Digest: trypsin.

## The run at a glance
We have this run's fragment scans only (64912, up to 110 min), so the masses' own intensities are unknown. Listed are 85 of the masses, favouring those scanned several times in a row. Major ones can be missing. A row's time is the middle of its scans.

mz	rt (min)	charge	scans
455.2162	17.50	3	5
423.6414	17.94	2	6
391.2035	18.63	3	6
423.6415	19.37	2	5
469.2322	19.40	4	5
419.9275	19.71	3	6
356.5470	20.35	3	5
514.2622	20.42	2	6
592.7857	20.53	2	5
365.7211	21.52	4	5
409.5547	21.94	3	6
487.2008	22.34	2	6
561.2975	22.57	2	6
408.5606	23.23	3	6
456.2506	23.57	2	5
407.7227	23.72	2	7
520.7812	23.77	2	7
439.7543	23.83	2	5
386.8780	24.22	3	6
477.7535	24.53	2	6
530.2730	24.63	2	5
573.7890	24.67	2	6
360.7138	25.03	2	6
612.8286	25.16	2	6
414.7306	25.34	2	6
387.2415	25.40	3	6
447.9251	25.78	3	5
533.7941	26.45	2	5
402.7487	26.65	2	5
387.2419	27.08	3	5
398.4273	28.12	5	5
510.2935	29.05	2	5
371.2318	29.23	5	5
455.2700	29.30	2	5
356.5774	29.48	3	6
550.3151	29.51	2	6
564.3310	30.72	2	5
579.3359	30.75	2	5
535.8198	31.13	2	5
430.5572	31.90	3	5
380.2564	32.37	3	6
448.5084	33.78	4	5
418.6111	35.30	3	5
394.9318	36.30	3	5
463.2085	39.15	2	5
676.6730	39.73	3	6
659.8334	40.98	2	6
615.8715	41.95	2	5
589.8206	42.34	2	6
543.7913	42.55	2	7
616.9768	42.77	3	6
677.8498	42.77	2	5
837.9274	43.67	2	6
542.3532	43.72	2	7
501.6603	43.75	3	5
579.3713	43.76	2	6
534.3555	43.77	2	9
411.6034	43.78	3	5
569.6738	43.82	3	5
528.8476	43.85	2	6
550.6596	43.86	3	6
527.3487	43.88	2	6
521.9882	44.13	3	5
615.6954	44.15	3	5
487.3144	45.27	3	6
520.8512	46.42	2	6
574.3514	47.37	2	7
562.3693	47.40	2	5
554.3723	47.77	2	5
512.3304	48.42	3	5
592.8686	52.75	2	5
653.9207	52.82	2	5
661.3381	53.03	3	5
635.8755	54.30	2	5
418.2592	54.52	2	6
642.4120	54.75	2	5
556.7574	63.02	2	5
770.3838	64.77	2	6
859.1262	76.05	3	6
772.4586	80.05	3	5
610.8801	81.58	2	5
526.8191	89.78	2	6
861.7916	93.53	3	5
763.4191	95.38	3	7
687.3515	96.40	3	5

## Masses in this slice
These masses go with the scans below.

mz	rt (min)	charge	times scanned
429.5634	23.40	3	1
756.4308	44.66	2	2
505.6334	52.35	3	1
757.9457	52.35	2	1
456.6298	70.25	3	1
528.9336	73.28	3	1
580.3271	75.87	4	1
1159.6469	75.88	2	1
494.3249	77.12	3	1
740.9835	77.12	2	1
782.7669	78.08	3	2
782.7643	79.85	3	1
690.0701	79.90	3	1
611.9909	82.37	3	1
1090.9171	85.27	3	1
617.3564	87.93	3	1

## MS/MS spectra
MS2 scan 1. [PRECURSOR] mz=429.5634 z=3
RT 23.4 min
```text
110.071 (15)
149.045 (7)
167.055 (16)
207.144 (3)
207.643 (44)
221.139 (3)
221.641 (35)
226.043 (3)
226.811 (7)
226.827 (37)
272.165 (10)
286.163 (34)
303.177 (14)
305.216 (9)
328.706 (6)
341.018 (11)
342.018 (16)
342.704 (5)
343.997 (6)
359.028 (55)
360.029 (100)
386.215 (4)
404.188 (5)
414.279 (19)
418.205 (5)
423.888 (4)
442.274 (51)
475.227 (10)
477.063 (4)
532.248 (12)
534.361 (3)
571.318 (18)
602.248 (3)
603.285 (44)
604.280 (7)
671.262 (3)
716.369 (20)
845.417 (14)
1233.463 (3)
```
Candidates:
* [+304.2071]-HELANDRQ (confidence 99%)
Ion assignments: 303.18 y2, 418.21 y3, 532.25 y4, 603.29 y5, 716.37 y6, 845.42 y7, 442.27 b1, 221.64 b1^2, 571.32 b2, 286.16 b2^2, 342.70 b3^2, 414.28 a1, 423.89 precursor-NH3^3, 110.07 Imm-H, 305.22 tag ion

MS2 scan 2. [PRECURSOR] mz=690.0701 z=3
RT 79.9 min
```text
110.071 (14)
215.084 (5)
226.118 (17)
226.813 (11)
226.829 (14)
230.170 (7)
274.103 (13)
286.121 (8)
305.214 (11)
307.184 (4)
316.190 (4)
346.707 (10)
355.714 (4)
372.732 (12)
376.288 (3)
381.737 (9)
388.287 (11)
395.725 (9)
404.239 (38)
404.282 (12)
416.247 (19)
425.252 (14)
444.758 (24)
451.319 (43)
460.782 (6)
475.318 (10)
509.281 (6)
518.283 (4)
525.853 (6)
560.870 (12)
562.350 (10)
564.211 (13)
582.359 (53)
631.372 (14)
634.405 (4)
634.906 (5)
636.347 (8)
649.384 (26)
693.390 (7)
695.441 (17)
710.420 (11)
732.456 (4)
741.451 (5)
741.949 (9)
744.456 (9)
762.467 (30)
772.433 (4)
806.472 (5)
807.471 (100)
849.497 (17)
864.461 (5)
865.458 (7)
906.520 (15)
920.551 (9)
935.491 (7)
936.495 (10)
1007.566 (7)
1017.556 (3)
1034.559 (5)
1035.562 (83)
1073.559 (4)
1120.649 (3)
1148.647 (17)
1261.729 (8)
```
Candidates:
* [+304.2071]-VASSLSGEILPQMK[+304.2071] (confidence 99%)
Ion assignments: 451.32 y1, 582.36 y2, 710.42 y3, 355.71 y3^2, 807.47 y4, 404.24 y4^2, 920.55 y5, 460.78 y5^2, 404.28 b1, 475.32 b2, 562.35 b3, 649.38 b4, 762.47 b5, 849.50 b6, 906.52 b7, 1035.56 b8, 1148.65 b9, 1261.73 b10, 693.39 y3-NH3, 395.73 y4-NH3^2, 631.37 b4-H2O, 744.46 b5-H2O, 1017.56 b8-H2O, 376.29 a1, 1007.57 a8, 1120.65 a9, 226.12 PQ internal, 274.10 SGE internal, 305.21 tag ion

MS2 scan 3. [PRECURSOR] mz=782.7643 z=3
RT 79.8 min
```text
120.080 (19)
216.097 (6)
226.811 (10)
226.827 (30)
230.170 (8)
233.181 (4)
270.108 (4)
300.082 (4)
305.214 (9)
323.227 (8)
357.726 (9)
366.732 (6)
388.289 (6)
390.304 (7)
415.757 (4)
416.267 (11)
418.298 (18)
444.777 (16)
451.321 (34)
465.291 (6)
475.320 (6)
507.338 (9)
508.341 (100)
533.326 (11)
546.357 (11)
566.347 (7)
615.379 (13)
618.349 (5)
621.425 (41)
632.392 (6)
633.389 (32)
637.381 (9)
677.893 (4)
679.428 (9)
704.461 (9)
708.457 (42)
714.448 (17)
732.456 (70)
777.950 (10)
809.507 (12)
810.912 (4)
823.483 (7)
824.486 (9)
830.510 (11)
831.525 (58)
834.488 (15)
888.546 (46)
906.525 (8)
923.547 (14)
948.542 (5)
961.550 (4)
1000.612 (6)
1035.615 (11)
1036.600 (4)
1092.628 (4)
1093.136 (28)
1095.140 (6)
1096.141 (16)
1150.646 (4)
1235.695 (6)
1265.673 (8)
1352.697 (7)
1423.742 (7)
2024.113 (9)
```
Candidates:
* [+304.2071]-LGASVVGFS[+27.9949]DSANTSLGK[+304.2071] (confidence 85%)
Ion assignments: 451.32 y1, 508.34 y2, 621.43 y3, 708.46 y4, 809.51 y5, 923.55 y6, 418.30 b1, 475.32 b2, 546.36 b3, 633.39 b4, 732.46 b5, 831.53 b6, 888.55 b7, 1035.62 b8, 1150.65 b9, 1265.67 b10, 1352.70 b11, 1423.74 b12, 906.53 y6-NH3, 615.38 b4-H2O, 714.45 b5-H2O, 390.30 a1, 704.46 a5, 216.10 NT internal, 120.08 Imm-F, 305.21 tag ion

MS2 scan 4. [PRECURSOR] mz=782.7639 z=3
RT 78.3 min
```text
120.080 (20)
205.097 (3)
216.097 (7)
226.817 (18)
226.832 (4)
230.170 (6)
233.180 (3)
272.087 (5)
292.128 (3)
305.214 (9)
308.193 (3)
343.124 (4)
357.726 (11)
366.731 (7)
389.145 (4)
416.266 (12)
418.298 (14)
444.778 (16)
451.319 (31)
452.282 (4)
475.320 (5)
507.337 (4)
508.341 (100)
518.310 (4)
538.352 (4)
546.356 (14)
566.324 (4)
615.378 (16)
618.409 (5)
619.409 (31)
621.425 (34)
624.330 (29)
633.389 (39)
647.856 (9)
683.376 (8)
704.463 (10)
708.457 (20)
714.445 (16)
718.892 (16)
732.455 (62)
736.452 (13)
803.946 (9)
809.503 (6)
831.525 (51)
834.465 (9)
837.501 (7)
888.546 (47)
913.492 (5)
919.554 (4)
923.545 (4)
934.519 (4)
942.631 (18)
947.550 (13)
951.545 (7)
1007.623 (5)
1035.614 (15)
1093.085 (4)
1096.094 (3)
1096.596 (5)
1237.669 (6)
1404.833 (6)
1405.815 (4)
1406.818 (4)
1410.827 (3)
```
Candidates:
* [+304.2071]-LGASVVGFSDSANTS[+27.9949]LGK[+304.2071] (confidence 45%)
* [+304.2071]-LGASVVGFSDSANT[+27.9949]SLGK[+304.2071] (confidence 30%)
* [+304.2071]-LGASVVGFSDS[+27.9949]ANTSLGK[+304.2071] (confidence 10%)
Same sequence; the site is what is uncertain.
Ion assignments under the best match: 451.32 y1, 508.34 y2, 621.43 y3, 736.45 y4, 837.50 y5, 951.55 y6, 418.30 b1, 475.32 b2, 546.36 b3, 633.39 b4, 732.46 b5, 831.53 b6, 888.55 b7, 1035.61 b8, 1237.67 b10, 934.52 y6-NH3, 615.38 b4-H2O, 714.45 b5-H2O, 704.46 a5, 1007.62 a8, 205.10 GF internal, 216.10 NT internal, 292.13 GFS internal, 120.08 Imm-F, 305.21 tag ion

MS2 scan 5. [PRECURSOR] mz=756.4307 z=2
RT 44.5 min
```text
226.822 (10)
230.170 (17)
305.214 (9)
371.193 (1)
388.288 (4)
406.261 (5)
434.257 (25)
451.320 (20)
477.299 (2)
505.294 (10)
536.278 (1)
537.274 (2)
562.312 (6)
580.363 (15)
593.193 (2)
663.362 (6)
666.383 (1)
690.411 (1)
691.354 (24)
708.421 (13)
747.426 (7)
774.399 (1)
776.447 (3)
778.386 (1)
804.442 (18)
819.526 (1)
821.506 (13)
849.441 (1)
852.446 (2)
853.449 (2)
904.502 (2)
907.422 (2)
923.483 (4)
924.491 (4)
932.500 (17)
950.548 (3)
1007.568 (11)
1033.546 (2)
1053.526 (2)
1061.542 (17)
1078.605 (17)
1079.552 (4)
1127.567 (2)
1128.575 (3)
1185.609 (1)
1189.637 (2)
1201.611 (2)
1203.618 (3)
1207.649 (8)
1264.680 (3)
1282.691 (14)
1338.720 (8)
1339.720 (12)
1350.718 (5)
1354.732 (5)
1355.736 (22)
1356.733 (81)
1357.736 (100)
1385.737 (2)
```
Candidates:
* [+304.2071]-Q[+0.9840]AGELQEK[+304.2071] (confidence 99%)
Ion assignments: 451.32 y1, 580.36 y2, 708.42 y3, 821.51 y4, 950.55 y5, 1007.57 y6, 1078.61 y7, 434.26 b1, 505.29 b2, 562.31 b3, 691.35 b4, 804.44 b5, 932.50 b6, 1061.54 b7, 690.41 y3-H2O, 406.26 a1, 477.30 a2, 663.36 a4, 776.45 a5, 904.50 a6, 1033.55 a7, 747.43 precursor-H2O^2, 371.19 ELQ internal, 305.21 tag ion

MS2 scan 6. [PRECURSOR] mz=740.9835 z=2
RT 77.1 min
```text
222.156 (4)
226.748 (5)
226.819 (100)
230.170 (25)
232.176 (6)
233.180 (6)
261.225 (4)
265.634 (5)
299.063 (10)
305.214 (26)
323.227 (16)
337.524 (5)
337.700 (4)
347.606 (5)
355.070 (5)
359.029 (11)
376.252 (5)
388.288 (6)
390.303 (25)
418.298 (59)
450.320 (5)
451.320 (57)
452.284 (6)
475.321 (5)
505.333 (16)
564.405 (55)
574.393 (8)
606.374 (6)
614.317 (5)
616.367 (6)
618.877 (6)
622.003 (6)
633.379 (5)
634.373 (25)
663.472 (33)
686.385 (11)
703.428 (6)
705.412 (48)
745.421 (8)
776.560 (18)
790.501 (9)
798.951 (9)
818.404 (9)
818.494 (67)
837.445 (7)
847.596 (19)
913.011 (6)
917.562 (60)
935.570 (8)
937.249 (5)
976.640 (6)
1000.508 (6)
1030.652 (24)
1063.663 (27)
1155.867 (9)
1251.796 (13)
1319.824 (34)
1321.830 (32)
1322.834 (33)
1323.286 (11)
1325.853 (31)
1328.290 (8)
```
Candidates:
* [+304.2071]-ISEALVLK[+304.2071] (confidence 99%)
Ion assignments: 451.32 y1, 564.41 y2, 663.47 y3, 776.56 y4, 847.60 y5, 976.64 y6, 1063.66 y7, 418.30 b1, 505.33 b2, 634.37 b3, 705.41 b4, 818.49 b5, 917.56 b6, 1030.65 b7, 616.37 b3-H2O, 390.30 a1, 606.37 a3, 790.50 a5, 305.21 tag ion

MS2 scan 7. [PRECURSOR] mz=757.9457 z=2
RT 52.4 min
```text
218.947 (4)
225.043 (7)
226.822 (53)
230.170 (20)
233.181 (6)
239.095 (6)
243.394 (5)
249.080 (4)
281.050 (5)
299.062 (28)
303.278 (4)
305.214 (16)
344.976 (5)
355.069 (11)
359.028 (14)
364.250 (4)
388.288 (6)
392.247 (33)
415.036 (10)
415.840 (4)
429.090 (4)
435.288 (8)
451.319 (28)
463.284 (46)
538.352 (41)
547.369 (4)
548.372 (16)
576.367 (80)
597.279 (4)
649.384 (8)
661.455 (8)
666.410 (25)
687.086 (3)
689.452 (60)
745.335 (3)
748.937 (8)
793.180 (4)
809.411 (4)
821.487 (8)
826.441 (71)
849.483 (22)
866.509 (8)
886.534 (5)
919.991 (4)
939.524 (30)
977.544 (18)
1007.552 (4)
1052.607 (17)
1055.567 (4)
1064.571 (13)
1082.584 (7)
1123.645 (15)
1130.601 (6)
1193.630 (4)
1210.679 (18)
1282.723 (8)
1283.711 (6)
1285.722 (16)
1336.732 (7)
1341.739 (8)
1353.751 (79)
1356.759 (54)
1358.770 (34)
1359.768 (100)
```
Candidates:
* [+304.2071]-SALIC[+57.0215]QSK[+304.2071] (confidence 99%)
Ion assignments: 451.32 y1, 538.35 y2, 666.41 y3, 826.44 y4, 939.52 y5, 1052.61 y6, 1123.65 y7, 392.25 b1, 463.28 b2, 576.37 b3, 689.45 b4, 849.48 b5, 977.54 b6, 1064.57 b7, 649.38 y3-NH3, 809.41 y4-NH3, 364.25 a1, 435.29 a2, 548.37 a3, 661.46 a4, 821.49 a5, 748.94 precursor-H2O^2, 305.21 tag ion

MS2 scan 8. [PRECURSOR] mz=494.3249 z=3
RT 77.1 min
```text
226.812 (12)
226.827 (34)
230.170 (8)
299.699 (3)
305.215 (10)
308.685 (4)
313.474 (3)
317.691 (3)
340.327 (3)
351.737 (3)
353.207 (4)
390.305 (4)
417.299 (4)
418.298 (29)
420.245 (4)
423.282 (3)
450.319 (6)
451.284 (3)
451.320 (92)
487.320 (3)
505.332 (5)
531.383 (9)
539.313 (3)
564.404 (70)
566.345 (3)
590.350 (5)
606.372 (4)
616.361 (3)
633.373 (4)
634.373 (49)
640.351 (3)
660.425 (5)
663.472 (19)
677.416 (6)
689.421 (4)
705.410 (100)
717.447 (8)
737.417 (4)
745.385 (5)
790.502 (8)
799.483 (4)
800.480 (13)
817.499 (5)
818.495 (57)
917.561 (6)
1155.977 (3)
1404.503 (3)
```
Same neutral mass as scan 6, at another charge and at about the same time. Recurring here: that scan's b2, b3, b4, b5, b6, y1, y2 and y3.
Candidates:
* [+304.2071]-ISEALVLK[+304.2071] (confidence 99%)
Ion assignments: 451.32 y1, 564.40 y2, 663.47 y3, 418.30 b1, 505.33 b2, 634.37 b3, 705.41 b4, 818.50 b5, 917.56 b6, 487.32 b2-H2O, 616.36 b3-H2O, 800.48 b5-H2O, 390.31 a1, 606.37 a3, 677.42 a4, 790.50 a5, 305.22 tag ion

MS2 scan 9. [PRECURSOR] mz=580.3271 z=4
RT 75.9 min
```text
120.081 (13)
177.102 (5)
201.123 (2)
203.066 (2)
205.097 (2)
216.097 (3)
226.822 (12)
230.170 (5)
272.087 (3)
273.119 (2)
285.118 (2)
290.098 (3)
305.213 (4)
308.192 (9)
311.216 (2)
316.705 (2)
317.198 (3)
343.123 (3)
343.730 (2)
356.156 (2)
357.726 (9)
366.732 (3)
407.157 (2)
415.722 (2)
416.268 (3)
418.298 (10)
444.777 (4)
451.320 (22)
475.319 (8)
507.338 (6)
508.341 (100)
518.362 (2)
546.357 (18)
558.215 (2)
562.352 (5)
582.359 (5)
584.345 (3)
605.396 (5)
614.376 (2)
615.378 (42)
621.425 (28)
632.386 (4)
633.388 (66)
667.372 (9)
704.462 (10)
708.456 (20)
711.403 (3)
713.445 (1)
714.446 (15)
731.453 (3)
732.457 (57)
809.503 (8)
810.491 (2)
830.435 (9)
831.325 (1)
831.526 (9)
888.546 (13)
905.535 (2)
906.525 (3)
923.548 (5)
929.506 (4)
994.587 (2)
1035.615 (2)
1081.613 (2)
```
Relative to scan 3, this peptide measures about 27.99 Da lighter. Shared peaks include that scan's b7, b8, y1, y2, y3, y4, y5 and y6.
Candidates:
* [+304.2071]-LGASVVGFSDSANTSLGK[+304.2071] (confidence 99%)
Ion assignments: 451.32 y1, 508.34 y2, 621.43 y3, 311.22 y3^2, 708.46 y4, 809.50 y5, 923.55 y6, 994.59 y7, 1081.61 y8, 418.30 b1, 475.32 b2, 546.36 b3, 633.39 b4, 732.46 b5, 831.53 b6, 888.55 b7, 1035.62 b8, 905.54 y6-H2O, 906.53 y6-NH3, 615.38 b4-H2O, 714.45 b5-H2O, 518.36 a3, 605.40 a4, 704.46 a5, 177.10 GF-CO internal, 201.12 SL internal, 203.07 SD internal, 205.10 GF internal, 216.10 NT internal, 272.09 SDS-H2O internal, 273.12 SAN internal, 290.10 SDS internal, 407.16 GFSD internal, 120.08 Imm-F, 305.21 tag ion

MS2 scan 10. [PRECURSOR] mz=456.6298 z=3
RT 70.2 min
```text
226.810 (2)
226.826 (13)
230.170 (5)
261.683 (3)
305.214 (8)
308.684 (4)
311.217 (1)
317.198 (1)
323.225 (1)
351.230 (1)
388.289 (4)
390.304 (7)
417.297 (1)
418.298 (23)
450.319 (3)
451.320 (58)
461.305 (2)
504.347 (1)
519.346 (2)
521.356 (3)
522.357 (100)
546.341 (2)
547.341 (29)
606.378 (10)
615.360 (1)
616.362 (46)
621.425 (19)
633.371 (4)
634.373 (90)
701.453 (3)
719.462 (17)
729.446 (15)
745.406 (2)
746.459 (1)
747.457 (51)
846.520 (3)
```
Candidates:
* [+304.2071]-IESLVAK[+304.2071] (confidence 80%)
Ion assignments: 451.32 y1, 522.36 y2, 261.68 y2^2, 621.43 y3, 311.22 y3^2, 418.30 b1, 547.34 b2, 634.37 b3, 747.46 b4, 846.52 b5, 504.35 y2-H2O, 616.36 b3-H2O, 729.45 b4-H2O, 390.30 a1, 519.35 a2, 606.38 a3, 719.46 a4, 305.21 tag ion

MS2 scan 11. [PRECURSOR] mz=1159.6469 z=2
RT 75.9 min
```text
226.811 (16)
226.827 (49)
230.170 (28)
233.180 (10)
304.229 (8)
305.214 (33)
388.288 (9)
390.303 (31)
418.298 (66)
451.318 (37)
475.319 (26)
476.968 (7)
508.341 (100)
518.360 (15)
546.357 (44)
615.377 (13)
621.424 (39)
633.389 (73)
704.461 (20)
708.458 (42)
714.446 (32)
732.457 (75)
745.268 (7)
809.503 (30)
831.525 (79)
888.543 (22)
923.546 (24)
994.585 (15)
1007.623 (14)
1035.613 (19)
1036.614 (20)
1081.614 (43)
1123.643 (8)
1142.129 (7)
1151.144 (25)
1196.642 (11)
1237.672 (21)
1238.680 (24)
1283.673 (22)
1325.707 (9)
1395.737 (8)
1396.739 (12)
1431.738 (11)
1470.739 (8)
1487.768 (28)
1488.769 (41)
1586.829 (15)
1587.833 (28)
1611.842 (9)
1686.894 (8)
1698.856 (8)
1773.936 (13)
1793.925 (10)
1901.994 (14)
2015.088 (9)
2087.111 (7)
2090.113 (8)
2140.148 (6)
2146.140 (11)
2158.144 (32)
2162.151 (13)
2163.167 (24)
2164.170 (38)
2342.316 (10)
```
The same neutral mass as scan 9, at another charge and at about the same time. Recurring here: scan 9's y1, y2, y3, y4, y5, y6, y7 and y8.
Candidates:
* [+304.2071]-LGASVVGFSDSANTSLGK[+304.2071] (confidence 99%)
Ion assignments: 451.32 y1, 508.34 y2, 621.42 y3, 708.46 y4, 809.50 y5, 923.55 y6, 994.59 y7, 1081.61 y8, 1196.64 y9, 1283.67 y10, 1487.77 y12, 1586.83 y13, 418.30 b1, 475.32 b2, 546.36 b3, 633.39 b4, 732.46 b5, 831.53 b6, 888.54 b7, 1035.61 b8, 1237.67 b10, 1395.74 b12, 1470.74 y12-NH3, 615.38 b4-H2O, 714.45 b5-H2O, 1793.93 b16-NH3, 390.30 a1, 518.36 a3, 704.46 a5, 1007.62 a8, 305.21 tag ion, 1036.61 b8 isotope, 1238.68 b10 isotope, 1396.74 b12 isotope, 1488.77 y12 isotope, 1587.83 y13 isotope

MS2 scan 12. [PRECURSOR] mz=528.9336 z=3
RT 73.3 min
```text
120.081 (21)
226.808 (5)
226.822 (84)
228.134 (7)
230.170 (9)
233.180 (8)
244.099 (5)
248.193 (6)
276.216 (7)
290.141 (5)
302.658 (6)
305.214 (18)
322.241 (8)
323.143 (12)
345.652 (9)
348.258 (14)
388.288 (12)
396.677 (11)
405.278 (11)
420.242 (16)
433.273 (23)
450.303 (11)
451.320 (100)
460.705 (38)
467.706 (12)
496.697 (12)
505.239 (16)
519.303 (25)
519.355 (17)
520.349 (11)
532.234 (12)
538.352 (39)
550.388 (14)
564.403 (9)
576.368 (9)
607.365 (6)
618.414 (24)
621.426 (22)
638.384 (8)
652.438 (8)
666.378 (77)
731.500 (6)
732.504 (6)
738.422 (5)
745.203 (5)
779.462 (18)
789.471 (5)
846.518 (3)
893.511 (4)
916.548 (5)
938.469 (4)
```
Candidates: none found

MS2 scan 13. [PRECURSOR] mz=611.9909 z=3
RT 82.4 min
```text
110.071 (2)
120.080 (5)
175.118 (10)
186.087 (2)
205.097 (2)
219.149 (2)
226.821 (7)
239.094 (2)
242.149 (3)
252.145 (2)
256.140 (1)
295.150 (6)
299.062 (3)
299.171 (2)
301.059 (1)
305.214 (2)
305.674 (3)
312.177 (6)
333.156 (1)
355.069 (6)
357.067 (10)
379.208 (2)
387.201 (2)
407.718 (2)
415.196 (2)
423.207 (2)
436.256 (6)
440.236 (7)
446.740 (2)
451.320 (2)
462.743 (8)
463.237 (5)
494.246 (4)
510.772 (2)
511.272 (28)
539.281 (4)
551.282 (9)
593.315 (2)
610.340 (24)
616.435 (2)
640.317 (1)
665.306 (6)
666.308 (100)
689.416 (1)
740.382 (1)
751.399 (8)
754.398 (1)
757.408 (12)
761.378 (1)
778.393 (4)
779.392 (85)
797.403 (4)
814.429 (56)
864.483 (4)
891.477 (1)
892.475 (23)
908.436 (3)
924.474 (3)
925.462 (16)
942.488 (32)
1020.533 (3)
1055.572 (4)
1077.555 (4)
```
Candidates:
* [+304.2071]-MDDLLQGFVAQHR (confidence 99%)
Ion assignments: 175.12 y1, 312.18 y2, 440.24 y3, 511.27 y4, 256.14 y4^2, 610.34 y5, 305.67 y5^2, 757.41 y6, 379.21 y6^2, 814.43 y7, 407.72 y7^2, 942.49 y8, 1055.57 y9, 436.26 b1, 551.28 b2, 666.31 b3, 779.39 b4, 892.48 b5, 1020.53 b6, 1077.56 b7, 295.15 y2-NH3, 423.21 y3-NH3, 494.25 y4-NH3, 593.32 y5-NH3, 740.38 y6-NH3, 797.40 y7-NH3, 925.46 y8-NH3, 463.24 y8-NH3^2, 761.38 b4-H2O, 751.40 a4, 864.48 a5, 186.09 QG internal, 205.10 GF internal, 242.15 LQ internal, 299.17 LQG internal, 333.16 QGF internal, 110.07 Imm-H, 120.08 Imm-F, 305.21 tag ion

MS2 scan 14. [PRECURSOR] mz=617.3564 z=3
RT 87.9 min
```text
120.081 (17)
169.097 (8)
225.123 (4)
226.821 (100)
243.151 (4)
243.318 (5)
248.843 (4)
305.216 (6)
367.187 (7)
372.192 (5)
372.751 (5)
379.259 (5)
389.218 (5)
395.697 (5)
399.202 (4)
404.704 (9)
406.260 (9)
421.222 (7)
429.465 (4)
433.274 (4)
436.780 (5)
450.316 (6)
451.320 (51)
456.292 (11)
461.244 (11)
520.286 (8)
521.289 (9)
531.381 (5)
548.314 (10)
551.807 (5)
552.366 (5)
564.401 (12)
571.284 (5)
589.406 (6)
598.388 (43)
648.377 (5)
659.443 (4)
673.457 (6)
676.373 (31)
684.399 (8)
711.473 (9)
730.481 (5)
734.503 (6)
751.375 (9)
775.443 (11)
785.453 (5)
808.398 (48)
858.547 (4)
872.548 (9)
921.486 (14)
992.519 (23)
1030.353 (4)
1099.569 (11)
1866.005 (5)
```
Candidates:
* [+304.2071]-TN[+0.9840]TEGIAFLFK[+304.2071] (confidence 99%)
Ion assignments: 451.32 y1, 598.39 y2, 711.47 y3, 858.55 y4, 406.26 b1, 521.29 b2, 751.38 b4, 808.40 b5, 921.49 b6, 992.52 b7, 389.22 GIAF internal, 120.08 Imm-F, 305.22 tag ion

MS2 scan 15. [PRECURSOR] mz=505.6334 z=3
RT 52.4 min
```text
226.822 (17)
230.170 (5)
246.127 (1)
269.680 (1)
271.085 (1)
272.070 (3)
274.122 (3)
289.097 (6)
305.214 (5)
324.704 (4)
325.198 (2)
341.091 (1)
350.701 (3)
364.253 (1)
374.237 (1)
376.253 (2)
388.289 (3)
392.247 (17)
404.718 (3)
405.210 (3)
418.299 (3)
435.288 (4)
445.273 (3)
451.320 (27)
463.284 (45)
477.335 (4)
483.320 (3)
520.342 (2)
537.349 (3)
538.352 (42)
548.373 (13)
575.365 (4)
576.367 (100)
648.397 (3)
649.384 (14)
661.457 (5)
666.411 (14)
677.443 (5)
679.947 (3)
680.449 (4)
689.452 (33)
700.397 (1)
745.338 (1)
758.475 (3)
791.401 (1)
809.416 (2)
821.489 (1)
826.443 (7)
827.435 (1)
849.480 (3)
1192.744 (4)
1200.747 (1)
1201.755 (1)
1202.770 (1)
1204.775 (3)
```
Same neutral mass as scan 7, at another charge and at about the same time. Shared peaks include scan 7's b2, b3, b4, b5, y1, y2, y3 and y4.
Candidates:
* [+304.2071]-SALIC[+57.0215]QSK[+304.2071] (confidence 99%)
Ion assignments: 451.32 y1, 538.35 y2, 269.68 y2^2, 666.41 y3, 826.44 y4, 392.25 b1, 463.28 b2, 576.37 b3, 689.45 b4, 849.48 b5, 520.34 y2-H2O, 648.40 y3-H2O, 649.38 y3-NH3, 324.70 y3-H2O^2, 325.20 y3-NH3^2, 809.42 y4-NH3, 404.72 y4-H2O^2, 405.21 y4-NH3^2, 445.27 b2-H2O, 364.25 a1, 435.29 a2, 548.37 a3, 661.46 a4, 821.49 a5, 246.13 IC[+57.0215]-CO internal, 274.12 IC[+57.0215] internal, 289.10 C[+57.0215]Q internal, 305.21 tag ion

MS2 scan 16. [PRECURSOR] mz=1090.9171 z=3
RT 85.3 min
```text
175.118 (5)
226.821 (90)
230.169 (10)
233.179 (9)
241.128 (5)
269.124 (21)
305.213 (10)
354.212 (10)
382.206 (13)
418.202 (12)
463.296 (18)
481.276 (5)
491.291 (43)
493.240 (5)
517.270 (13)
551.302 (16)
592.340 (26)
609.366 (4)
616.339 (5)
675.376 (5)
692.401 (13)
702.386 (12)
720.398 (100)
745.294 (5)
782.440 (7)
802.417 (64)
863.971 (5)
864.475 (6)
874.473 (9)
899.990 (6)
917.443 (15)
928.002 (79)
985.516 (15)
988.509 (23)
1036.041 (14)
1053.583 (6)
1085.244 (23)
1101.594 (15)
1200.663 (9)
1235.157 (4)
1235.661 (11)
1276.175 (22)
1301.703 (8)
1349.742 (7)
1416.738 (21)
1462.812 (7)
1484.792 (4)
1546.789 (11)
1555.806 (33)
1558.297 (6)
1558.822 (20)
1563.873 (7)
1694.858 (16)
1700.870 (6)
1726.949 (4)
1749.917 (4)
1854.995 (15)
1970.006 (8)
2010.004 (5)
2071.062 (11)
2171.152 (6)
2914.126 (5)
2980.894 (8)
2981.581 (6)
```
Candidates:
* [+304.2071]-WTQPGNIVTN[+0.9840]GAYTLK[+304.2071]DWVVNER (confidence 99%)
Ion assignments: 175.12 y1, 418.20 y3, 517.27 y4, 616.34 y5, 802.42 y6, 917.44 y7, 1349.74 y8, 675.38 y8^2, 1462.81 y9, 1563.87 y10, 782.44 y10^2, 1726.95 y11, 863.97 y11^2, 1855.00 y13, 928.00 y13^2, 1970.01 y14, 985.52 y14^2, 2071.06 y15, 1036.04 y15^2, 1276.18 y20^2, 491.29 b1, 592.34 b2, 720.40 b3, 874.47 b5, 988.51 b6, 1101.59 b7, 1200.66 b8, 1301.70 b9, 1416.74 b10, 1235.16 b17^2, 702.39 b3-H2O, 463.30 a1, 692.40 a3, 1085.24 precursor-NH3^3, 269.12 PGN internal, 382.21 PGNI internal, 481.28 PGNIV internal, 305.21 tag ion, 864.48 y11^2 isotope, 1235.66 b17^2 isotope

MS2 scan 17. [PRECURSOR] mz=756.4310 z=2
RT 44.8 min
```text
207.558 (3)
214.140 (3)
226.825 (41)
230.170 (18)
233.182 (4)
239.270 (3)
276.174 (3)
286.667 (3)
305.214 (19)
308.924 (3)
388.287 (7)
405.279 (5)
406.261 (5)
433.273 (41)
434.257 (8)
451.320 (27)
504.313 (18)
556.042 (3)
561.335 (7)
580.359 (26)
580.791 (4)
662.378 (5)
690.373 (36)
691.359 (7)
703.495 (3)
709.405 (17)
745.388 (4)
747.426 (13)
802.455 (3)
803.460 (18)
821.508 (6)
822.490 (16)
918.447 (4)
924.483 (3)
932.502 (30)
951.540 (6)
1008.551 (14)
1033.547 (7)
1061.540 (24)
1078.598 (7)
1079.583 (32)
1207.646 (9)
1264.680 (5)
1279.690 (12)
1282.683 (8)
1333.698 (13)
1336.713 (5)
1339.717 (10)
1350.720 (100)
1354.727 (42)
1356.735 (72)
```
The same precursor as scan 5 and at about the same time. A modification may sit on another residue here, which would move the fragments between the two sites. Recurring here: that scan's b6, b7, y1 and y2.
Candidates:
* [+304.2071]-QAGELQ[+0.9840]EK[+304.2071] (confidence 99%)
Ion assignments: 451.32 y1, 580.36 y2, 709.41 y3, 822.49 y4, 951.54 y5, 1008.55 y6, 1079.58 y7, 433.27 b1, 504.31 b2, 561.34 b3, 690.37 b4, 803.46 b5, 932.50 b6, 1061.54 b7, 405.28 a1, 662.38 a4, 1033.55 a7, 747.43 precursor-H2O^2, 305.21 tag ion

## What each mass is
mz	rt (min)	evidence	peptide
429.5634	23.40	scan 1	[+304.2071]-HELANDRQ
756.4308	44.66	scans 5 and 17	[+304.2071]-Q[+0.9840]AGELQEK[+304.2071]
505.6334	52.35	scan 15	[+304.2071]-SALIC[+57.0215]QSK[+304.2071]
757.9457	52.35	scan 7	[+304.2071]-SALIC[+57.0215]QSK[+304.2071]
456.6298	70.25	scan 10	[+304.2071]-IESLVAK[+304.2071] (uncertain)
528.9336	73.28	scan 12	unknown
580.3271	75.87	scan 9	[+304.2071]-LGASVVGFSDSANTSLGK[+304.2071]
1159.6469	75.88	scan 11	[+304.2071]-LGASVVGFSDSANTSLGK[+304.2071]
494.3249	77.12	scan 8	[+304.2071]-ISEALVLK[+304.2071]
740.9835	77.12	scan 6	[+304.2071]-ISEALVLK[+304.2071]
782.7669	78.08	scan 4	[+304.2071]-LGASVVGFSDSANTS[+27.9949]LGK[+304.2071] (site uncertain)
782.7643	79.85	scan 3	[+304.2071]-LGASVVGFS[+27.9949]DSANTSLGK[+304.2071]
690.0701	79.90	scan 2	[+304.2071]-VASSLSGEILPQMK[+304.2071]
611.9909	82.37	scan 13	[+304.2071]-MDDLLQGFVAQHR
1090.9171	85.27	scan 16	[+304.2071]-WTQPGNIVTN[+0.9840]GAYTLK[+304.2071]DWVVNER
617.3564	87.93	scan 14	[+304.2071]-TN[+0.9840]TEGIAFLFK[+304.2071]